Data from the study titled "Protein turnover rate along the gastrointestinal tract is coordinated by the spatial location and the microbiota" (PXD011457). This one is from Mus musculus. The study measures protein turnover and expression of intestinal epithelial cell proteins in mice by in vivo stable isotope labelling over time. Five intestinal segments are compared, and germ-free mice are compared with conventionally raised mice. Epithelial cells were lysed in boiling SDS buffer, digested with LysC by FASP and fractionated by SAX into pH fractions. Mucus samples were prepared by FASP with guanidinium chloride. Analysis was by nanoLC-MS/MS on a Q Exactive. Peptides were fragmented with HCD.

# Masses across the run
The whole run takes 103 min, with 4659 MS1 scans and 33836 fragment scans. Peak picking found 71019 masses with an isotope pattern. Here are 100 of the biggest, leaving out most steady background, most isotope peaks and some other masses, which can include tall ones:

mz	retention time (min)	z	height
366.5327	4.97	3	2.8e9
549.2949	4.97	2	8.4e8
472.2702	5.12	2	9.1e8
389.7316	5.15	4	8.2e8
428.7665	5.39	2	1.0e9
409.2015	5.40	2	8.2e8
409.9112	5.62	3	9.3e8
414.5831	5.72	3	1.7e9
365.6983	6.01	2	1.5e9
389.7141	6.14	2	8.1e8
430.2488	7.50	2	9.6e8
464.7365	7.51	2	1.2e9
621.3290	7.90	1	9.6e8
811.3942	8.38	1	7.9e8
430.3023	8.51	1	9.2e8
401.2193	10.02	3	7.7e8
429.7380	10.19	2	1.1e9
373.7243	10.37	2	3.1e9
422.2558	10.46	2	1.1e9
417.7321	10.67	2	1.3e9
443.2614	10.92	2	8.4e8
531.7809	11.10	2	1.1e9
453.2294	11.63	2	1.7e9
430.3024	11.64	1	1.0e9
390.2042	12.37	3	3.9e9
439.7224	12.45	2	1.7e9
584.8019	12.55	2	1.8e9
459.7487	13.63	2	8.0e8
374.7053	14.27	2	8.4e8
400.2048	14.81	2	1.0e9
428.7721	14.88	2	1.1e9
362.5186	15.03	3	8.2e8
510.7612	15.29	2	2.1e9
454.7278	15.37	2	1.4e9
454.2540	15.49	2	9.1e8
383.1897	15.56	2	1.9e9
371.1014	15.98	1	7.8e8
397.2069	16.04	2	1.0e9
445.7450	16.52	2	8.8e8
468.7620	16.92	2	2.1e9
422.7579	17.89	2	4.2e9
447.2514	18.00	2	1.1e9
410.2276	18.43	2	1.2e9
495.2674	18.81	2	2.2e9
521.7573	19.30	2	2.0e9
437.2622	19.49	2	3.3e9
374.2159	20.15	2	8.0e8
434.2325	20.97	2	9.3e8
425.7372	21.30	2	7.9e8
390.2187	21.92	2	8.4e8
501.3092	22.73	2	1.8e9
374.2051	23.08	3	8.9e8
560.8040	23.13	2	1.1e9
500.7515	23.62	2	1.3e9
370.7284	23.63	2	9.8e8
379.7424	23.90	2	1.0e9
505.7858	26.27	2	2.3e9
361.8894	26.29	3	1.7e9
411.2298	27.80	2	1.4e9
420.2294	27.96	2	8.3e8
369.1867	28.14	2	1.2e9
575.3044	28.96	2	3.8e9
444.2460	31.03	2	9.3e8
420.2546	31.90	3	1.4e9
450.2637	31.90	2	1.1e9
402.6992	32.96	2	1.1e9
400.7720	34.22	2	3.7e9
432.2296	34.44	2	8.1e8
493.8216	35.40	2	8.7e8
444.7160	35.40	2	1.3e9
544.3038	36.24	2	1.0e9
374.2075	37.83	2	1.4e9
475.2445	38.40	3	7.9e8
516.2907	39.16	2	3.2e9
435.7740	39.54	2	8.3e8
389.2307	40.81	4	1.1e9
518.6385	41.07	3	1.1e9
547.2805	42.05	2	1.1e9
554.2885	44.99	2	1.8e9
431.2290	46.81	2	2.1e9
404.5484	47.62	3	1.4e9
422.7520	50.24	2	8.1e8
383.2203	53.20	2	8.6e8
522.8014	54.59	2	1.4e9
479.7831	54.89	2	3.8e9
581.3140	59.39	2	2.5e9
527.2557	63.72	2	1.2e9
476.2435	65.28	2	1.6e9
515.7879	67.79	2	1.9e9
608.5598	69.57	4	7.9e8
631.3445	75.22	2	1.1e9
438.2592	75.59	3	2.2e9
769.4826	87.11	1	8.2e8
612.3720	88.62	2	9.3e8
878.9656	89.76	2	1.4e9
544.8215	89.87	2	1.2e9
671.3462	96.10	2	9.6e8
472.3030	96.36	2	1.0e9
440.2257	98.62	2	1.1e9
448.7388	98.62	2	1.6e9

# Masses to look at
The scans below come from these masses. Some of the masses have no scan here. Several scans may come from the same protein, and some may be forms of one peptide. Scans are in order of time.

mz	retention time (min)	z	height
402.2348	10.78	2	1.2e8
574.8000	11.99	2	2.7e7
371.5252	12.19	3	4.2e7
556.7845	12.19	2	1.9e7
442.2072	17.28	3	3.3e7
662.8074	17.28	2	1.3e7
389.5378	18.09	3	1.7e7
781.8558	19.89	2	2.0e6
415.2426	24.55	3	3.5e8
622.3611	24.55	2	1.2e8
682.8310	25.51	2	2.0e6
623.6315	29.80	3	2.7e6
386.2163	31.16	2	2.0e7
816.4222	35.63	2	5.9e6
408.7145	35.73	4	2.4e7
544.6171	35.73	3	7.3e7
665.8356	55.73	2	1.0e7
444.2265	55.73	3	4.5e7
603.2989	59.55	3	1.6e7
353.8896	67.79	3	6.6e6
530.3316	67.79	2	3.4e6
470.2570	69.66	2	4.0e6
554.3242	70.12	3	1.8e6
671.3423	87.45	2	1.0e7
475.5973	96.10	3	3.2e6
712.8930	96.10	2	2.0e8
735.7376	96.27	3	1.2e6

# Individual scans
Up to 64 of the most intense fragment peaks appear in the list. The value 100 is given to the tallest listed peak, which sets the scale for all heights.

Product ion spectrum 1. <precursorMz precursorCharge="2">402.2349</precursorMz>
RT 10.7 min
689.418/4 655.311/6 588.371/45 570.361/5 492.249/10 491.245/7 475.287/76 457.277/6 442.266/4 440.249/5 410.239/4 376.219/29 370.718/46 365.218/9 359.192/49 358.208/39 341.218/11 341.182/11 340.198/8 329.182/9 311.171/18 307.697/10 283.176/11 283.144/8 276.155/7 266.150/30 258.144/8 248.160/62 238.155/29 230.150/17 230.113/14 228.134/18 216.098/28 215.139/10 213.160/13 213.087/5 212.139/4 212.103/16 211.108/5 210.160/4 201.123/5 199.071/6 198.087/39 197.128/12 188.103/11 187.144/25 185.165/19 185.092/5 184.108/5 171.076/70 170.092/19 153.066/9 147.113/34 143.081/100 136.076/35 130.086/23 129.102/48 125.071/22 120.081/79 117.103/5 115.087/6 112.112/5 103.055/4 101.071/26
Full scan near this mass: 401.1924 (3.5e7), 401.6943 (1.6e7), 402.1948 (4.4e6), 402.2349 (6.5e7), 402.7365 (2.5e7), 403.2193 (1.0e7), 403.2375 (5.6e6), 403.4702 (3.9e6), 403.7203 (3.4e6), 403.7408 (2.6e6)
Fragment ions: y4 (475.287), y1-H2O (129.102), y5 (588.371), b2-H2O (198.087), y1 (147.113), b2 (216.098), a1 (101.071), y1-NH3 (130.086), b3-H2O (311.171), a2 (188.103), b3 (329.182), y2-H2O (258.144), y2 (276.155), b2-NH3 (199.071), y4-H2O (457.277), y5-H2O (570.361), int. IAKE (442.266)
Best hit: QSIAKEK
ID confidence: speculative
Also possible: none close

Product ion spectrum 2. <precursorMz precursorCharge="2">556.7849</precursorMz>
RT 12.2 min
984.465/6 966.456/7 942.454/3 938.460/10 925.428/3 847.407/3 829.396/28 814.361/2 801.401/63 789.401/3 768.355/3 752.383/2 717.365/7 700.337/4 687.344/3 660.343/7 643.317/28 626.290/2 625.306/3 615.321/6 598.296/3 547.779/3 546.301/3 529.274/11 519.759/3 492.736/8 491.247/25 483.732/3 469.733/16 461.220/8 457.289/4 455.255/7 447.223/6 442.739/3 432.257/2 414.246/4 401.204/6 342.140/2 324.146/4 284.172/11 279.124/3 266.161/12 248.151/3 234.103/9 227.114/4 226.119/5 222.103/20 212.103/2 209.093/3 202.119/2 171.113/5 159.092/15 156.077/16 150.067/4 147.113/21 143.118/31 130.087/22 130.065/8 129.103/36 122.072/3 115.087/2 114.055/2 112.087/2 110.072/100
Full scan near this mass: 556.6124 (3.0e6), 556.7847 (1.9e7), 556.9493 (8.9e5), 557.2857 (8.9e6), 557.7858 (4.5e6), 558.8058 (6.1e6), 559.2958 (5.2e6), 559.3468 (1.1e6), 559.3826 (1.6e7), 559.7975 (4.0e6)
Fragment ions: H immonium (110.072), a7 (801.401), y1-H2O (129.103), a2 (143.118), b6 (643.317), b7 (829.396), y1-NH3 (130.087), y1 (147.113), W immonium (159.092), y2-H2O (266.161), b5 (529.274), y2 (284.172), a8 (938.460), b8 (966.456), a6 (615.321), b2 (171.113), b4 (414.246), int. WH (324.146), y7-NH3 (925.428), y8-NH3++ (519.759), y7 (942.454), precursor-H2O++ (547.779), b8++ (483.732), b6-H2O (625.306), R-NH3 immonium (112.087), b6-NH3 (626.290)
Best hit: GISRDNWHK
ID confidence: firm
Also possible: none close

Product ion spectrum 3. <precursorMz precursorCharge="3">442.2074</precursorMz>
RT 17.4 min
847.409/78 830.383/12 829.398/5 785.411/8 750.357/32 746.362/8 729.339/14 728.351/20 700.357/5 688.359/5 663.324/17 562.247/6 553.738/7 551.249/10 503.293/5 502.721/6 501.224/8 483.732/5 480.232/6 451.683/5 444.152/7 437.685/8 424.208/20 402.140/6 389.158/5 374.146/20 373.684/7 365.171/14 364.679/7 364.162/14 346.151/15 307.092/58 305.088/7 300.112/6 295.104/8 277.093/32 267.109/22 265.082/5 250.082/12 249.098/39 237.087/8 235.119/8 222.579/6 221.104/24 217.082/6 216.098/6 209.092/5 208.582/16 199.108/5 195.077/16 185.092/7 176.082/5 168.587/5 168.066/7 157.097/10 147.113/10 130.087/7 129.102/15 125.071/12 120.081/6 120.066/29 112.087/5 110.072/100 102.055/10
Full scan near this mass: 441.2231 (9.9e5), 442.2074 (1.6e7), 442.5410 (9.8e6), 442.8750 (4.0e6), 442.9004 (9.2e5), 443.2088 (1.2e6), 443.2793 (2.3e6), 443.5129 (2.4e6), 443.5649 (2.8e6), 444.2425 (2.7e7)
Fragment ions: H immonium (110.072), y7 (847.409), y6 (750.357), y1 (120.066), int. PSC(+57.02)RLN (728.351), y7++ (424.208), y5 (663.324), b2-NH3 (195.077), int. PEH-H2O (346.151), int. PEH (364.162), y7-NH3 (830.383), y1-H2O (102.055), int. PSC(+57.02)R (501.224), y2-H2O (216.098), y2-NH3 (217.082), y7-H2O (829.398), y8-H2O++ (483.732), R-NH3 immonium (112.087), y4 (503.293)
Best hit: NPEHPSC(+57.02)RLNT
ID confidence: firm
Also possible: none close

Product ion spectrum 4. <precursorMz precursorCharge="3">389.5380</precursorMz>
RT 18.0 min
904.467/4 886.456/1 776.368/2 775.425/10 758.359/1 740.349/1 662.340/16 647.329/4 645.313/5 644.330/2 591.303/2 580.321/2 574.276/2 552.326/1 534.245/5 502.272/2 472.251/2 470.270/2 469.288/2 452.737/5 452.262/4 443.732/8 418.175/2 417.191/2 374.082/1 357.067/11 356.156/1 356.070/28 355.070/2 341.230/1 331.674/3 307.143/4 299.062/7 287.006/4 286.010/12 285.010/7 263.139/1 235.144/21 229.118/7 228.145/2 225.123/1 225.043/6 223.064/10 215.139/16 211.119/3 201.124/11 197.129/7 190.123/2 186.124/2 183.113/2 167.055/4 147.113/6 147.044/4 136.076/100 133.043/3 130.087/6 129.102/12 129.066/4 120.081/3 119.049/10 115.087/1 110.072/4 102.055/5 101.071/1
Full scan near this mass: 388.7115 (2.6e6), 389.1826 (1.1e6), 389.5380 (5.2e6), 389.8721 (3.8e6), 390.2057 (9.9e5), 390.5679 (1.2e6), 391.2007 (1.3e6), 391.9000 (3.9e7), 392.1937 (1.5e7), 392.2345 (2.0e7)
Fragment ions: Y immonium (136.076), a2 (235.144), y5 (662.340), y1-H2O (129.102), int. VE-CO (201.124), y6 (775.425), y7-H2O++ (443.732), int. VE (229.118), y1-NH3 (130.087), y1 (147.113), y7++ (452.737), y5-NH3 (645.313), E immonium (102.055), y7 (904.467), y2 (307.143), y5++ (331.674), C(cam) immonium (133.043), y4 (591.303), y8++ (502.272), y3-NH3 (418.175), int. AR (228.145), y4-NH3 (574.276), int. IARQ (469.288), int. EIAR (470.270), y3-H2O (417.191), b2 (263.139), y7-H2O (886.456), int. IAR (341.230), Q immonium (101.071)
Best hit: YVEIARQC(+57.02)K
ID confidence: firm
Also possible: none close

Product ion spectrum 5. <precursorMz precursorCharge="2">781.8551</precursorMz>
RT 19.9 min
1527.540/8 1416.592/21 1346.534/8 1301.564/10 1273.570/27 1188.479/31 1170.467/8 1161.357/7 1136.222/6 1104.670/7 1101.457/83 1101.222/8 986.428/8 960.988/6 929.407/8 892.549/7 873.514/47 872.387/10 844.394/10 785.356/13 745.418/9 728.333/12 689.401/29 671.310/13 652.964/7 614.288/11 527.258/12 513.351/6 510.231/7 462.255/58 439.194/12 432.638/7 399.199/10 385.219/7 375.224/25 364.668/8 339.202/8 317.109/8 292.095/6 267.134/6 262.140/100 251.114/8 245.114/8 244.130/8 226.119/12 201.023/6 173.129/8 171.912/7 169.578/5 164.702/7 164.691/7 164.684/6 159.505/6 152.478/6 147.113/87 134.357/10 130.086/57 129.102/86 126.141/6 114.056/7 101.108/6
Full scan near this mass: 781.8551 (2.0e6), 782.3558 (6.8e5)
Fragment ions: y2 (262.140), y1 (147.113), y1-H2O (129.102), b13 (1101.457), y4 (462.255), y1-NH3 (130.086), b14 (1188.479), a15 (1273.570), y3 (375.224), b16 (1416.592), b7 (671.310), b9 (785.356), b4-NH3 (439.194), b5 (527.258), b8 (728.333), b6 (614.288), b3 (399.199), b10 (872.387), b15 (1301.564), a10 (844.394), y2-NH3 (245.114), y2-H2O (244.130), int. SGGD (317.109), b8++ (364.668), b14-H2O (1170.467), b12 (986.428), b11 (929.407), b5-NH3 (510.231), b1 (114.056), K immonium (101.108)
Best hit: (+42.01)-AERGASGGGSGGDSLDK
ID confidence: firm
Also possible: none close

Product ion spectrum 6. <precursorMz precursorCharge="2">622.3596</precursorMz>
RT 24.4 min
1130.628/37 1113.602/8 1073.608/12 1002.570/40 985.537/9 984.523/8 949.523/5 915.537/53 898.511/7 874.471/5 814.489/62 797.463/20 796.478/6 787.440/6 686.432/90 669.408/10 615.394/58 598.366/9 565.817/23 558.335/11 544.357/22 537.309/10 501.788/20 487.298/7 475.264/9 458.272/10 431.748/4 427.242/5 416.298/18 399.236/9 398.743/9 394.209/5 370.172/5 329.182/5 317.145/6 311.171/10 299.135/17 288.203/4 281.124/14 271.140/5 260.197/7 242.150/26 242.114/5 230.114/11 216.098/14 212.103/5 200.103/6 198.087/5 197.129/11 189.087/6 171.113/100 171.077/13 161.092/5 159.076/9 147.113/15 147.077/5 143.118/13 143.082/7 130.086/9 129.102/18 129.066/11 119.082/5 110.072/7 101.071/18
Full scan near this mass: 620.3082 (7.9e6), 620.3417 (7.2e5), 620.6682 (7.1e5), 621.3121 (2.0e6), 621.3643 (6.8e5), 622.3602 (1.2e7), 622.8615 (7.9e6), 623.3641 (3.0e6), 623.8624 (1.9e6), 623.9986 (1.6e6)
Fragment ions: b2 (171.113), y6 (686.432), y7 (814.489), y5 (615.394), y8 (915.537), y9 (1002.570), y11 (1130.628), b3 (242.150), y11++ (565.817), y4 (544.357), y7-NH3 (797.463), y9++ (501.788), y3 (416.298), Q immonium (101.071), y1-H2O (129.102), int. STQ-H2O (299.135), y1 (147.113), int. GAS (216.098), int. ST-H2O (171.077), a2 (143.118), y10 (1073.608), int. TQ (230.114), int. GA (129.066), y8++ (458.272), y6-NH3 (669.408), b4-H2O (311.171), y10++ (537.309), y1-NH3 (130.086), int. AS (159.076), y9-NH3 (985.537), y7-NH3++ (399.236), y5-NH3 (598.366), b10 (984.523), y11-NH3 (1113.602), y8-NH3 (898.511), y2 (260.197), int. AA (143.082), int. QA (200.103), int. ST (189.087), int. STQ (317.145), int. TQ-H2O (212.103), int. AAQR (427.242), int. GAS-H2O (198.087), b4 (329.182), int. QAA (271.140), int. ST-CO (161.092)
Best hit: IGASTQAAQRLK
ID confidence: firm
Also possible: none close

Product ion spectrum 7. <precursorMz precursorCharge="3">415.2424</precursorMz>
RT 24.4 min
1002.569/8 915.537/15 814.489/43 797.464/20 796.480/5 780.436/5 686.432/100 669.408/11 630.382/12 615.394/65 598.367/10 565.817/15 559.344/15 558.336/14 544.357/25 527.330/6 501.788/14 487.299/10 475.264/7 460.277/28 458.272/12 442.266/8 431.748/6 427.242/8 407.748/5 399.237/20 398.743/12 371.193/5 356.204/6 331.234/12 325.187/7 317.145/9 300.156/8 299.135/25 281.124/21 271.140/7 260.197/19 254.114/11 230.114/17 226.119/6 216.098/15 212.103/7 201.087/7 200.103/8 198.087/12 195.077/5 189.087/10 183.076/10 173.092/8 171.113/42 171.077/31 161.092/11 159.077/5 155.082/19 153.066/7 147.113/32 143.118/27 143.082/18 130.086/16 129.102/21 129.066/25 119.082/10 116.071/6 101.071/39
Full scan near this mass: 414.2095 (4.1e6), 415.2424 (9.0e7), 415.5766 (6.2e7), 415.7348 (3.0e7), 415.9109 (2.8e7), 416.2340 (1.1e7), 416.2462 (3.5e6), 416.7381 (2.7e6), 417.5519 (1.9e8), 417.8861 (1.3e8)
The same neutral mass as scan 6, in a different charge state and at about the same time. The peaks in common include scan 6's y5, y6, y7, y8, y8++, y9, y9++ and y11++.
Fragment ions: y6 (686.432), y5 (615.394), y7 (814.489), b2 (171.113), Q immonium (101.071), y1 (147.113), int. ST-H2O (171.077), a2 (143.118), int. STQ-H2O (299.135), int. GA (129.066), y4 (544.357), y1-H2O (129.102), y7-NH3++ (399.237), y7-NH3 (797.464), y2 (260.197), int. AA (143.082), int. TQ (230.114), y1-NH3 (130.086), y11++ (565.817), y8 (915.537), int. GAS (216.098), y9++ (501.788), int. GAS-H2O (198.087), y8++ (458.272), int. ST-CO (161.092), y6-NH3 (669.408), int. ST (189.087), y5-NH3 (598.367), int. STQ (317.145), y9 (1002.569), int. AAQR (427.242), int. QA (200.103), int. TQ-H2O (212.103), int. QAA (271.140), int. AQR (356.204), y4-NH3 (527.330), int. AS (159.077), y7++ (407.748)
Best hit: IGASTQAAQRLK
ID confidence: firm
Also possible: none close

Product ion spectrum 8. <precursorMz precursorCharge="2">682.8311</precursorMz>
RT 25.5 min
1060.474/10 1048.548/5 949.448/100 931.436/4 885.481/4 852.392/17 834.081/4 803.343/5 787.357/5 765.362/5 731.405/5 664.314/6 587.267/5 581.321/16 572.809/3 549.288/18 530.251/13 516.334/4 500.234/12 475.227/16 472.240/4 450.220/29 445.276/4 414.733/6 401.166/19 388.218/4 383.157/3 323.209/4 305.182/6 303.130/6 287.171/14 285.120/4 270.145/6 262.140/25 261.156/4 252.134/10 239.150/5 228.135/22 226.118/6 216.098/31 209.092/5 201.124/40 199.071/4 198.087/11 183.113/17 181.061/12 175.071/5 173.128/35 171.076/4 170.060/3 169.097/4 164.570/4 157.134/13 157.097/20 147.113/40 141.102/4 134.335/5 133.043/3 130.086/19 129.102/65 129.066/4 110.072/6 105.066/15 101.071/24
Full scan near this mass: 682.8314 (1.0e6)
Fragment ions: y9 (949.448), y1-H2O (129.102), y1 (147.113), b2 (201.124), a2 (173.128), int. SQ (216.098), y4 (450.220), y2 (262.140), Q immonium (101.071), y1-NH3 (130.086), int. PSTD (401.166), y5 (549.288), y8 (852.392), b2-H2O (183.113), y9++ (475.227), y10-H2O++ (530.251), int. PSTDV (500.234), int. SQ-H2O (198.087), y10-NH3 (1060.474), y6 (664.314), int. QP (226.118), b3-H2O (270.145), int. SSQ (303.130), int. SS (175.071), y7 (765.362), int. PSTDVS (587.267), int. SSQ-H2O (285.120), y9-H2O (931.436)
Best hit: LSSQPSTDVSTDK
ID confidence: firm
Also possible: none close

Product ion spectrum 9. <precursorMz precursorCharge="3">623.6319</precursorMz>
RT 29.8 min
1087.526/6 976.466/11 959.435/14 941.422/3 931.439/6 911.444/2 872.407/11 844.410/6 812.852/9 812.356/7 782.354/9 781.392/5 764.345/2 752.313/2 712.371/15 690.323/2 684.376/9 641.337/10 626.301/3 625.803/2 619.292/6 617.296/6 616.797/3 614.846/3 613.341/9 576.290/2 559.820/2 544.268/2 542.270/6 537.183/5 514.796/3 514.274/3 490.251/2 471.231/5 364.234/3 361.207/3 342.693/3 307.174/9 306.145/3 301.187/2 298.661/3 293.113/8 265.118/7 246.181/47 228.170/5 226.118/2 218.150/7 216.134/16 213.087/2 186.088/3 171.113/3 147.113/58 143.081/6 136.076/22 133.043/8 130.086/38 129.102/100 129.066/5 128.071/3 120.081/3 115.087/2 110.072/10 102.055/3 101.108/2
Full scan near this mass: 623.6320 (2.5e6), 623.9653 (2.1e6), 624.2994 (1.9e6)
Fragment ions: y1-H2O (129.102), y1 (147.113), y2 (246.181), y1-NH3 (130.086), Y immonium (136.076), int. SK (216.134), b7 (712.371), b9 (959.435), b8 (872.407), b6 (641.337), b14++ iso1 (812.852), y6 (782.354), a7 (684.376), a6 (613.341), C(cam) immonium (133.043), int. YE (293.113), int. YE-CO (265.118), b14++ (812.356), a9 (931.439), a8 (844.410), b10 (1087.526), y5 (619.292), b5 (542.270), b4 (471.231), y2-H2O (228.170), int. YEED (537.183), b11++ iso1 (626.301), int. AV (171.113), b2 (186.088), b9-H2O (941.422), a5 (514.274), y3 (361.207), E immonium (102.055), b11-H2O++ (616.797), K immonium (101.108), b12++ (690.323), b11++ (625.803), b10++ (544.268), y6-H2O (764.345), y4 (490.251)
Best hit: GQERAVAC(+57.02)SKYEEDVK
ID confidence: firm
Also possible: none close

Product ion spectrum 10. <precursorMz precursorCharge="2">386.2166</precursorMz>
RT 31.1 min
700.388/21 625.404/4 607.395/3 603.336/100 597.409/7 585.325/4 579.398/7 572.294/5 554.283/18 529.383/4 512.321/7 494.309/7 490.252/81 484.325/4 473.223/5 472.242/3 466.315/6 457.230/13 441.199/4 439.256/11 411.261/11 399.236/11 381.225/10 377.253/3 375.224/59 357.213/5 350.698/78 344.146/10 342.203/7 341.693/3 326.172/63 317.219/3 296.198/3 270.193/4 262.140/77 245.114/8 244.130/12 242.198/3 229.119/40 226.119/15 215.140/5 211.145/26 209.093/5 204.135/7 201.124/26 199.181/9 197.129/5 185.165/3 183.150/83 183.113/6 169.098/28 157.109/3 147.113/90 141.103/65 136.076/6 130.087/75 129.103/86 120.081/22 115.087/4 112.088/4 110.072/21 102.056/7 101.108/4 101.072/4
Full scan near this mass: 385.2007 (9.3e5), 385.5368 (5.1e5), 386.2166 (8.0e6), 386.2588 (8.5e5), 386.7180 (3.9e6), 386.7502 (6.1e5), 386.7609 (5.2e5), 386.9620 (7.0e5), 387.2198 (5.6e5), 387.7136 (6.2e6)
Fragment ions: y5 (603.336), y1 (147.113), y1-H2O (129.103), int. PL-CO (183.150), y4 (490.252), y6++ (350.698), y2 (262.140), y1-NH3 (130.087), a2 (141.103), int. PLD (326.172), y3 (375.224), int. LD (229.119), b2 (169.098), int. LD-CO (201.124), int. PL (211.145), y6 (700.388), int. PLDLD (554.283), int. LDLD (457.230), y2-H2O (244.130), int. PLDL (439.256), int. DLD (344.146), y2-NH3 (245.114), int. LDL (342.203), y4-NH3 (473.223), y3-H2O (357.213), y5-H2O (585.325), K immonium (101.108), y4-H2O (472.242), y6-H2O++ (341.693)
Best hit: APLDLDK
ID confidence: firm
Also possible: none close

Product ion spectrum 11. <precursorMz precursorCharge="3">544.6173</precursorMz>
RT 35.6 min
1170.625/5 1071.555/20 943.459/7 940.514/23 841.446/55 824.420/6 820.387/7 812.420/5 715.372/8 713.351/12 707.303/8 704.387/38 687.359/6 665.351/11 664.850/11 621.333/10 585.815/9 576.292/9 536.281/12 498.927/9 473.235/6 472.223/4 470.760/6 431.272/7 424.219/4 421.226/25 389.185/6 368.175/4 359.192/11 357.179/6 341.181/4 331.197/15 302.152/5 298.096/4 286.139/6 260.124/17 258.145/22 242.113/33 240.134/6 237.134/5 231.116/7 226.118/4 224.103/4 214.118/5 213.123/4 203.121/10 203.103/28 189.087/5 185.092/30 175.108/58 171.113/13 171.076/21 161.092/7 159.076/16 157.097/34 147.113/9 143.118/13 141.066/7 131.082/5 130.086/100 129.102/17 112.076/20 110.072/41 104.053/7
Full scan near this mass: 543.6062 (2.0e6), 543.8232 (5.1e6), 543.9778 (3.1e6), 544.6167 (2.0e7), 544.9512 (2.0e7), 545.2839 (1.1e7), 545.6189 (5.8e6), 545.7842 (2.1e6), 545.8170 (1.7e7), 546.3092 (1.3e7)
Fragment ions: y1-NH3 (130.086), a2 (175.108), y6 (841.446), H immonium (110.072), y5 (704.387), int. TSA-H2O (242.113), b2-H2O (185.092), b2 (203.103), y6++ (421.226), y7 (940.514), y2-NH3 (258.145), int. TS-H2O (171.076), y8 (1071.555), y1-H2O (129.102), int. TSA (260.124), int. SA (159.076), int. AV (171.113), int. AV-CO (143.118), y8++ (536.281), int. TSAV (359.192), y11++ iso1 (665.351), y11++ (664.850), int. VM-CO (203.121), y10++ (621.333), y1 (147.113), y9++ (585.815), y12++ (715.372), int. SA-H2O (141.066), int. VM (231.116), M immonium (104.053), y3 (431.272), int. TS-CO (161.092), y6-NH3 (824.420), y7++ (470.760), y5-NH3 (687.359), b3-H2O (286.139), int. SAVM (389.185), int. SA-CO (131.082), int. TS (189.087), y9 (1170.625), int. AVM (302.152), int. VH (237.134), int. MVH (368.175), int. HC(+57.02) (298.096)
Best hit: TTTSAVMVHC(+57.02)LRQK
ID confidence: firm
Also possible: none close

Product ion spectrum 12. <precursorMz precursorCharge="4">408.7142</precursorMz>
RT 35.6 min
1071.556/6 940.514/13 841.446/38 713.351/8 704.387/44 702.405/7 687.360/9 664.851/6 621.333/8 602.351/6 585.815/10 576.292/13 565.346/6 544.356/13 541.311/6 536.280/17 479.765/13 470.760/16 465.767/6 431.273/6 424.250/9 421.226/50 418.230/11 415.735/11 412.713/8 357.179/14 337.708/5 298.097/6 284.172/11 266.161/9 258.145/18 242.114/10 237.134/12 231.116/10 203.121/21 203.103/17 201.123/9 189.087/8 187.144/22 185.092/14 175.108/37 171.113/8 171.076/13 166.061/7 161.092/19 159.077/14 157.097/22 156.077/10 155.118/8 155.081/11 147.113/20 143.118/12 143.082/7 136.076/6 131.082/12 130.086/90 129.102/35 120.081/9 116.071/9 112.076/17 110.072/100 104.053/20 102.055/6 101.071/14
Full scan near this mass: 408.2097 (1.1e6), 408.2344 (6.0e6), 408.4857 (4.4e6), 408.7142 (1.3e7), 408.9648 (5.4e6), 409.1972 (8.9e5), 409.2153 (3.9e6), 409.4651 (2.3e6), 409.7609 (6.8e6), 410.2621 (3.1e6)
The same neutral mass as scan 11, in a different charge state and at about the same time. Shared peaks include scan 11's y6++, y7, y7++, y8, y8++, y9++, y10++ and y11++.
Fragment ions: H immonium (110.072), y1-NH3 (130.086), y6++ (421.226), y5 (704.387), y6 (841.446), a2 (175.108), y1-H2O (129.102), int. VM-CO (203.121), M immonium (104.053), y1 (147.113), int. TS-CO (161.092), y2-NH3 (258.145), y8++ (536.280), b2 (203.103), y7++ (470.760), int. SA (159.077), Q immonium (101.071), b2-H2O (185.092), y7 (940.514), int. TS-H2O (171.076), y4 (544.356), int. AV-CO (143.118), int. VH (237.134), int. SA-CO (131.082), y9++ (585.815), int. VM (231.116), y5-NH3 (687.360), y10++ (621.333), int. AV (171.113), y6-NH3++ (412.713), int. TS (189.087), y11++ (664.851), y3 (431.273), int. HC(+57.02) (298.097), y8 (1071.556)
Best hit: TTTSAVMVHC(+57.02)LRQK
ID confidence: firm
Also possible: none close

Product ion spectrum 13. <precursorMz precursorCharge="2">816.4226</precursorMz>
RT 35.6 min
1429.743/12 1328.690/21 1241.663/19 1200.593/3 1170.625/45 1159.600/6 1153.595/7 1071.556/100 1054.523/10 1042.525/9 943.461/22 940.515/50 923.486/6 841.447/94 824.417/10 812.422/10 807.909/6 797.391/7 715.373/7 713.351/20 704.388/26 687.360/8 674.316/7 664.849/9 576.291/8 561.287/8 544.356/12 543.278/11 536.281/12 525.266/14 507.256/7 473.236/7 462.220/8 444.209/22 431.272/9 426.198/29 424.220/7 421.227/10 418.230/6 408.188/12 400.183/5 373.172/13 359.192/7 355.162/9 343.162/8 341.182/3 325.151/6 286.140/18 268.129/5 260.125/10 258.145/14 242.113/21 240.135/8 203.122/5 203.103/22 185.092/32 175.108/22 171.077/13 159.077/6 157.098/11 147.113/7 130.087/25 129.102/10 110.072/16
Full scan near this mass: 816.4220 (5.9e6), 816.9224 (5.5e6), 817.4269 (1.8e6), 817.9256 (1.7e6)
Same neutral mass as scan 11, in a different charge state and at about the same time. Shared peaks include scan 11's y5, y6, y7, y8, y8++, y9, y11++ and y12++.
Fragment ions: y8 (1071.556), y6 (841.447), y7 (940.515), y9 (1170.625), b2-H2O (185.092), y5 (704.388), y1-NH3 (130.087), b5-H2O (444.209), b2 (203.103), a2 (175.108), int. TSA-H2O (242.113), y11 (1328.690), y10 (1241.663), b3-H2O (286.140), H immonium (110.072), y2-NH3 (258.145), b4-H2O (373.172), y4 (544.356), y12 (1429.743), y8++ (536.281), b6-H2O (543.278), y1-H2O (129.102), y6-NH3 (824.417), y8-NH3 (1054.523), int. TSA (260.125), y3 (431.272), y11++ (664.849), b5 (462.220), y5-NH3 (687.360), b6 (561.287), y1 (147.113), int. TSAV (359.192), y12++ (715.373), b7-H2O (674.316), y9-NH3 (1153.595), int. SA (159.077), precursor-NH3++ (807.909), y7-NH3 (923.486)
Best hit: TTTSAVMVHC(+57.02)LRQK
ID confidence: firm
Also possible: none close

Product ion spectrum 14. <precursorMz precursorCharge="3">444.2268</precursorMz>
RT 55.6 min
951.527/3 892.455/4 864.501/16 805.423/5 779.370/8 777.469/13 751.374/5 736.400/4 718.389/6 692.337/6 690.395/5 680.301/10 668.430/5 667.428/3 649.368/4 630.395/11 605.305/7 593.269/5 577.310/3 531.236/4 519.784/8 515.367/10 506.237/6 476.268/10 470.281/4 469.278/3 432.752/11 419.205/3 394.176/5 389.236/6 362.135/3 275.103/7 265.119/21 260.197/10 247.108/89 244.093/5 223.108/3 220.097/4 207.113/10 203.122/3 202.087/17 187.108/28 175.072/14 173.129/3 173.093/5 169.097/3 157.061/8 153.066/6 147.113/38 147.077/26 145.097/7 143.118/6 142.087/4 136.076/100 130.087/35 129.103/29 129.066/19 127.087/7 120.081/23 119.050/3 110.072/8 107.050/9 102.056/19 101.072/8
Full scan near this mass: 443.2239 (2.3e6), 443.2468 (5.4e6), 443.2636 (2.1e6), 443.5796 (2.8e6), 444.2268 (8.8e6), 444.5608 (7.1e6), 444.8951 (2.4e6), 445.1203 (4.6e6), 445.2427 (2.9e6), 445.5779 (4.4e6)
Fragment ions: Y immonium (136.076), y1 (147.113), y1-NH3 (130.087), y1-H2O (129.103), int. SS-CO (147.077), F immonium (120.081), a2 (265.119), a1 (102.056), y7 (864.501), int. SS (175.072), y6 (777.469), y7++ (432.752), y5 (630.395), y2 (260.197), y4 (515.367), y8++ (476.268), y9++ (519.784), int. SS-H2O (157.061), b2-H2O (275.103), int. SFDR (506.237), y6++ (389.236), b3-H2O (362.135), int. FDR (419.205), y8 (951.527)
Best hit: EYSSSFDRVIK
ID confidence: firm
Also possible: none close

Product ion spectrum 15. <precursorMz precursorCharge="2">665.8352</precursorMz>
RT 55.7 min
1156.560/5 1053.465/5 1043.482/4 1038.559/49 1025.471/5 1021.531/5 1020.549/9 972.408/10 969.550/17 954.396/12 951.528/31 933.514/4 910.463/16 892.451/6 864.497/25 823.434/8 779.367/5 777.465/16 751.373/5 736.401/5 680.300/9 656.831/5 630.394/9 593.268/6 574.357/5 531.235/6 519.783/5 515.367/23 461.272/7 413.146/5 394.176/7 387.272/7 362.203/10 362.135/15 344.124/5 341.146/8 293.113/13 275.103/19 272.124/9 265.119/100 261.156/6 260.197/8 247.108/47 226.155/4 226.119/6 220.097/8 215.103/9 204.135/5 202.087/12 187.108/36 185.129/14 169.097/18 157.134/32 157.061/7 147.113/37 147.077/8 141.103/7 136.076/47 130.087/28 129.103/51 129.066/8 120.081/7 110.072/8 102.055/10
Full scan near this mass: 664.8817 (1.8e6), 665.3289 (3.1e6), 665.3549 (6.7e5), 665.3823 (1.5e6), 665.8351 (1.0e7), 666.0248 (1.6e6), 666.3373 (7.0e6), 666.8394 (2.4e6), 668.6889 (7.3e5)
Same neutral mass as scan 14, at another charge and at about the same time. Shared peaks include scan 14's y1, y2, y4, y5, y6, y7, y8 and y9++.
Fragment ions: a2 (265.119), y1-H2O (129.103), y9 (1038.559), Y immonium (136.076), y1 (147.113), y8 (951.528), y1-NH3 (130.087), y7 (864.497), y4 (515.367), b2-H2O (275.103), y6 (777.465), b3-H2O (362.135), b2 (293.113), b8-H2O (954.396), a1 (102.055), b8 (972.408), y5 (630.394), y9-H2O (1020.549), y2 (260.197), F immonium (120.081), b9-H2O (1053.465), y9++ (519.783), precursor-H2O++ (656.831), y9-NH3 (1021.531), y8-H2O (933.514)
Best hit: EYSSSFDRVIK
ID confidence: firm
Also possible: none close
Another precursor seems to contribute: AIAGTGANVIVTGGK, 2+, precursor 664.88. Ions: b2 (185.129), y2 (204.135), y3 (261.156), y4 (362.203), y5 (461.272), y6 (574.357)

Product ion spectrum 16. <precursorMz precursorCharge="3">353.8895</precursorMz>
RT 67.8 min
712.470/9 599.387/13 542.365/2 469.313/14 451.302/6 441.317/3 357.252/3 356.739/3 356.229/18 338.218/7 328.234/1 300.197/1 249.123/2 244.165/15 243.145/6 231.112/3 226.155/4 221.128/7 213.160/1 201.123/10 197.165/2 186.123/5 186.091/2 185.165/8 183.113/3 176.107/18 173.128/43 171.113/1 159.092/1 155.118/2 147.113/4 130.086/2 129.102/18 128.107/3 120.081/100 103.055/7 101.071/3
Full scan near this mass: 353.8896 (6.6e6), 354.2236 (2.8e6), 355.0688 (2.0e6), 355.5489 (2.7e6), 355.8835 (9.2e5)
Fragment ions: F immonium (120.081), int. TV-CO (173.128), int. LGGK (356.229), y1-H2O (129.102), y2 (244.165), y6 (599.387), int. TV (201.123), y7 (712.470), int. VL-CO (185.165), a2 (221.128), int. GGK (243.145), int. GK (186.123), y2-H2O (226.155), y1 (147.113), y3 (357.252), y7++ (356.739), int. TV-H2O (183.113), b2-H2O (231.112), y1-NH3 (130.086), b2 (249.123), y5 (542.365), int. VL (213.160), int. LG (171.113), y6++ (300.197)
Best hit: FTVLGGKLPK
ID confidence: firm
Also possible: none close

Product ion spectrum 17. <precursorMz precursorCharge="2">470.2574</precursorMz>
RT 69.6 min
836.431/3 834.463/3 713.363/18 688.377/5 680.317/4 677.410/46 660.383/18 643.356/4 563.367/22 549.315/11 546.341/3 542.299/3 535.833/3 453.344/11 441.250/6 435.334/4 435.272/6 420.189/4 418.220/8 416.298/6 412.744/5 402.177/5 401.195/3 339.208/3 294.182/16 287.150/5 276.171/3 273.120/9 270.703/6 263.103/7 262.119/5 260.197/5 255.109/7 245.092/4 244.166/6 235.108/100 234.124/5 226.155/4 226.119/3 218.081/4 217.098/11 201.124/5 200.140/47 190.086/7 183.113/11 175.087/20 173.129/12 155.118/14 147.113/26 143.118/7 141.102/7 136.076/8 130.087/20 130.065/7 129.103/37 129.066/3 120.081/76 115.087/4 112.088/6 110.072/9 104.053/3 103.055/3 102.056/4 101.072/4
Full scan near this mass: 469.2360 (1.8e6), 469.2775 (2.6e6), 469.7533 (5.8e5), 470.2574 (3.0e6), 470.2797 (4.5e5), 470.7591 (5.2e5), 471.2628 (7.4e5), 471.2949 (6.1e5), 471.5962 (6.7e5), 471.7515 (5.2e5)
Fragment ions: a2 (235.108), F immonium (120.081), y5 (677.410), y1-H2O (129.103), y1 (147.113), y4 (563.367), y1-NH3 (130.087), y5-NH3 (660.383), int. NFR (418.220), b2 (263.103), y3 (416.298), R-NH3 immonium (112.088), y2 (260.197), y6++ (412.744), int. FN-CO (234.124), int. FN (262.119), b5 (680.317), b2-H2O (245.092), y5++ (339.208), y4-NH3 (546.341)
Best hit: DFNFRLK
ID confidence: firm
Also possible: none close

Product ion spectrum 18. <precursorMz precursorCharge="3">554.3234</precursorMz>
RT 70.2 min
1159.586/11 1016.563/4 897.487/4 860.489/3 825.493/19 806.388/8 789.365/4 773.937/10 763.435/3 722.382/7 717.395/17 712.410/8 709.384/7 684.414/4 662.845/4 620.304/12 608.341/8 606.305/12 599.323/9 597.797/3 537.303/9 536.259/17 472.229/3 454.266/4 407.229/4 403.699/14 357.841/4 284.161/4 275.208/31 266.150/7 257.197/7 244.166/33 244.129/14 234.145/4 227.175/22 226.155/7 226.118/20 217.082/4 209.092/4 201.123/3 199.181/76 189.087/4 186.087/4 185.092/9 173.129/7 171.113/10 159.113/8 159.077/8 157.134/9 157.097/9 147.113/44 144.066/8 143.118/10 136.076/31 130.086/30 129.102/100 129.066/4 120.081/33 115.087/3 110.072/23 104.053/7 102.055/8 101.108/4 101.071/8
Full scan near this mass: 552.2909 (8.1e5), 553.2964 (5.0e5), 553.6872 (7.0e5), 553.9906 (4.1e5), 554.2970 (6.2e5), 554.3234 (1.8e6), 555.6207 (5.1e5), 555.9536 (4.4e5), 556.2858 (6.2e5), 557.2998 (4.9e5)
Fragment ions: y1-H2O (129.102), a2 (199.181), y1 (147.113), F immonium (120.081), y2 (275.208), y1-NH3 (130.086), b2 (227.175), b8 (825.493), y13++ (717.395), y14++ (773.937), y4 (537.303), y5 (608.341), y6 (722.382), y2-H2O (257.197), K immonium (101.108)
Best hit: LLLSRGANINAFDKK selected as M+1
ID confidence: firm
Also possible: none close

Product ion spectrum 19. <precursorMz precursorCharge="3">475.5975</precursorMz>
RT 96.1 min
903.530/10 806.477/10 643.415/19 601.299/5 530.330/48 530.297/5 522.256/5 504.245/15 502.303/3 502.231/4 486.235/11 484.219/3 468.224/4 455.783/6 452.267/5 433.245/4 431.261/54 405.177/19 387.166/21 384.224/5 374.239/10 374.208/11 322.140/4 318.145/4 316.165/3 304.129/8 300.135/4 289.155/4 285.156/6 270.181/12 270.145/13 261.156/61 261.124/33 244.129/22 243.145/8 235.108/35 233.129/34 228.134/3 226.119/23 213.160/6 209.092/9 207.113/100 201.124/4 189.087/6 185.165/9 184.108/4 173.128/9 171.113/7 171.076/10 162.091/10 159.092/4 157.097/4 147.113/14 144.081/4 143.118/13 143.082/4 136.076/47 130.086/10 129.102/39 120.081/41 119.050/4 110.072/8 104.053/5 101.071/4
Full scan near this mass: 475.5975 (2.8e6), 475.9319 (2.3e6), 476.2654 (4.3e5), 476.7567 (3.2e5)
Fragment ions: a2 (207.113), y2 (261.156), y4 (431.261), y5 (530.330), Y immonium (136.076), F immonium (120.081), y1-H2O (129.102), b2 (235.108), int. PY-CO (233.129), int. PY (261.124), y2-NH3 (244.129), y6 (643.415), b4-H2O (405.177), b5-H2O (504.245), y1 (147.113), int. GI-CO (143.118), int. IVG (270.181), int. PYI (374.208), int. ST-H2O (171.076), y3 (374.239), y7 (806.477), y1-NH3 (130.086), y8 (903.530), int. TV-CO (173.128), int. IV-CO (185.165), b3-H2O (304.129), y2-H2O (243.145), int. GI (171.113), int. ST (189.087), int. IV (213.160), int. GIN (285.156), int. VGIN (384.224), b5 (522.256), y8++ (452.267), int. PYIVG (530.297), b6-H2O (601.299), int. VG (157.097), b3 (322.140), int. YIVG (433.245), int. TV (201.124), int. IN (228.134)
Best hit: SFSTVPYIVGINK
ID confidence: firm
Also possible: none close

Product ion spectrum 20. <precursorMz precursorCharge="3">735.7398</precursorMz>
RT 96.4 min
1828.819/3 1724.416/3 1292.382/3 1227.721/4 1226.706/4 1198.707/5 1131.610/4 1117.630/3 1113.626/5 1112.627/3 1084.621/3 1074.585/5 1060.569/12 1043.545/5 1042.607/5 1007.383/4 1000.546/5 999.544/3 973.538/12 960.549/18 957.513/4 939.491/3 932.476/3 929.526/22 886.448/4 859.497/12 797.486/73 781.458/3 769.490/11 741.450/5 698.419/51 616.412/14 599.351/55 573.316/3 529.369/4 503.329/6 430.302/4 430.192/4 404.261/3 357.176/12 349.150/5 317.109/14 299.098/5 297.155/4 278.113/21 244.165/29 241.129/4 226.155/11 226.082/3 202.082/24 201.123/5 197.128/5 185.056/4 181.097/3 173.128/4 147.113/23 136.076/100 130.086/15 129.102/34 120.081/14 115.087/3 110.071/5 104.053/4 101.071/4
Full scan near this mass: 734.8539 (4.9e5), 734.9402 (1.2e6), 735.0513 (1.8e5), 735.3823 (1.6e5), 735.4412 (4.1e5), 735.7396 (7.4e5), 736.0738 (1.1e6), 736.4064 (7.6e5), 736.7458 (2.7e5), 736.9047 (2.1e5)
Fragment ions: Y immonium (136.076), b7 (797.486), b5 (599.351), b6 (698.419), y1-H2O (129.102), int. SN (202.082), y1 (147.113), int. YN (278.113), b8 (960.549), y1-NH3 (130.086), y5 (616.412), y9 (1060.569), int. NEL (357.176), y7 (859.497), y8 (973.538), a7 (769.490), y4 (503.329), b9 (1074.585), y9-NH3 (1043.545), int. YNA (349.150), y10 (1131.610), b2-NH3 (241.129), y3 (404.261), b10++ (573.316)
Best hit: TRIIDVVYNASNNELVRTK
ID confidence: firm
Also possible: none close

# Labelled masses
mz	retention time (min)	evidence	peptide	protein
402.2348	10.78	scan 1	QSIAKEK (only a guess)	Bod1l, if the peptide is right
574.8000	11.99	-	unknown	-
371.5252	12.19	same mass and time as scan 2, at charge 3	GISRDNWHK	Rps8
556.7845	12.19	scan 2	GISRDNWHK	Rps8
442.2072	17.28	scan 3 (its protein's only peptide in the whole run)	NPEHPSC(+57.02)RLNT	Cd38 (rests on one peptide)
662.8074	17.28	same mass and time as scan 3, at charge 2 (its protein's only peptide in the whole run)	NPEHPSC(+57.02)RLNT	Cd38 (rests on one peptide)
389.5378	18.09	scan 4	YVEIARQC(+57.02)K	Ppp6c
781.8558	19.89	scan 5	(+42.01)-AERGASGGGSGGDSLDK	Pank4
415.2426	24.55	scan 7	IGASTQAAQRLK	Ces1d
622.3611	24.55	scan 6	IGASTQAAQRLK	Ces1d
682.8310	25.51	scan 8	LSSQPSTDVSTDK	Bod1l
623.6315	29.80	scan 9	GQERAVAC(+57.02)SKYEEDVK	Slu7
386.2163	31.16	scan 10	APLDLDK	Ppp6c
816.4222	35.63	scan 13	TTTSAVMVHC(+57.02)LRQK	Ces1d
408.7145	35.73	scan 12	TTTSAVMVHC(+57.02)LRQK	Ces1d
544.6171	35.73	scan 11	TTTSAVMVHC(+57.02)LRQK	Ces1d
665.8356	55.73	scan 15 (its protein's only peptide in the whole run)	EYSSSFDRVIK	Mtch2 (rests on one peptide)
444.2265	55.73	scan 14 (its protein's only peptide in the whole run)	EYSSSFDRVIK	Mtch2 (rests on one peptide)
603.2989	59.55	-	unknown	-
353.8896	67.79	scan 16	FTVLGGKLPK	Yme1l1
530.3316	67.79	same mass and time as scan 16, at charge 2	FTVLGGKLPK	Yme1l1
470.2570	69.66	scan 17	DFNFRLK	Pisd
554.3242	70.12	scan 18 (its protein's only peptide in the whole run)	LLLSRGANINAFDKK selected as M+1	Ankrd28 (rests on one peptide)
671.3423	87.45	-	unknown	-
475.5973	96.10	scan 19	SFSTVPYIVGINK	Ces1d
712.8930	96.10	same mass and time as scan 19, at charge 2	SFSTVPYIVGINK	Ces1d
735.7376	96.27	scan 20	TRIIDVVYNASNNELVRTK	Rps8

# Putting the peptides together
- Scans 2 and 20: 2 peptides of Small ribosomal subunit protein eS8 (Rps8, P62242). These scans cover residues 2-10 and 76-94 of its 208 residues.
- Scans 4 and 10: 2 peptides of Serine/threonine-protein phosphatase 6 catalytic subunit (Ppp6c, Q9CQR6). These scans cover residues 2-17 of its 305 residues.
- Scans 6, 7, 11, 12, 13 and 19: 3 peptides of Carboxylesterase 1D (Ces1d, Q8VCT4). These scans cover residues 275-288, 339-351 and 527-538 of its 565 residues.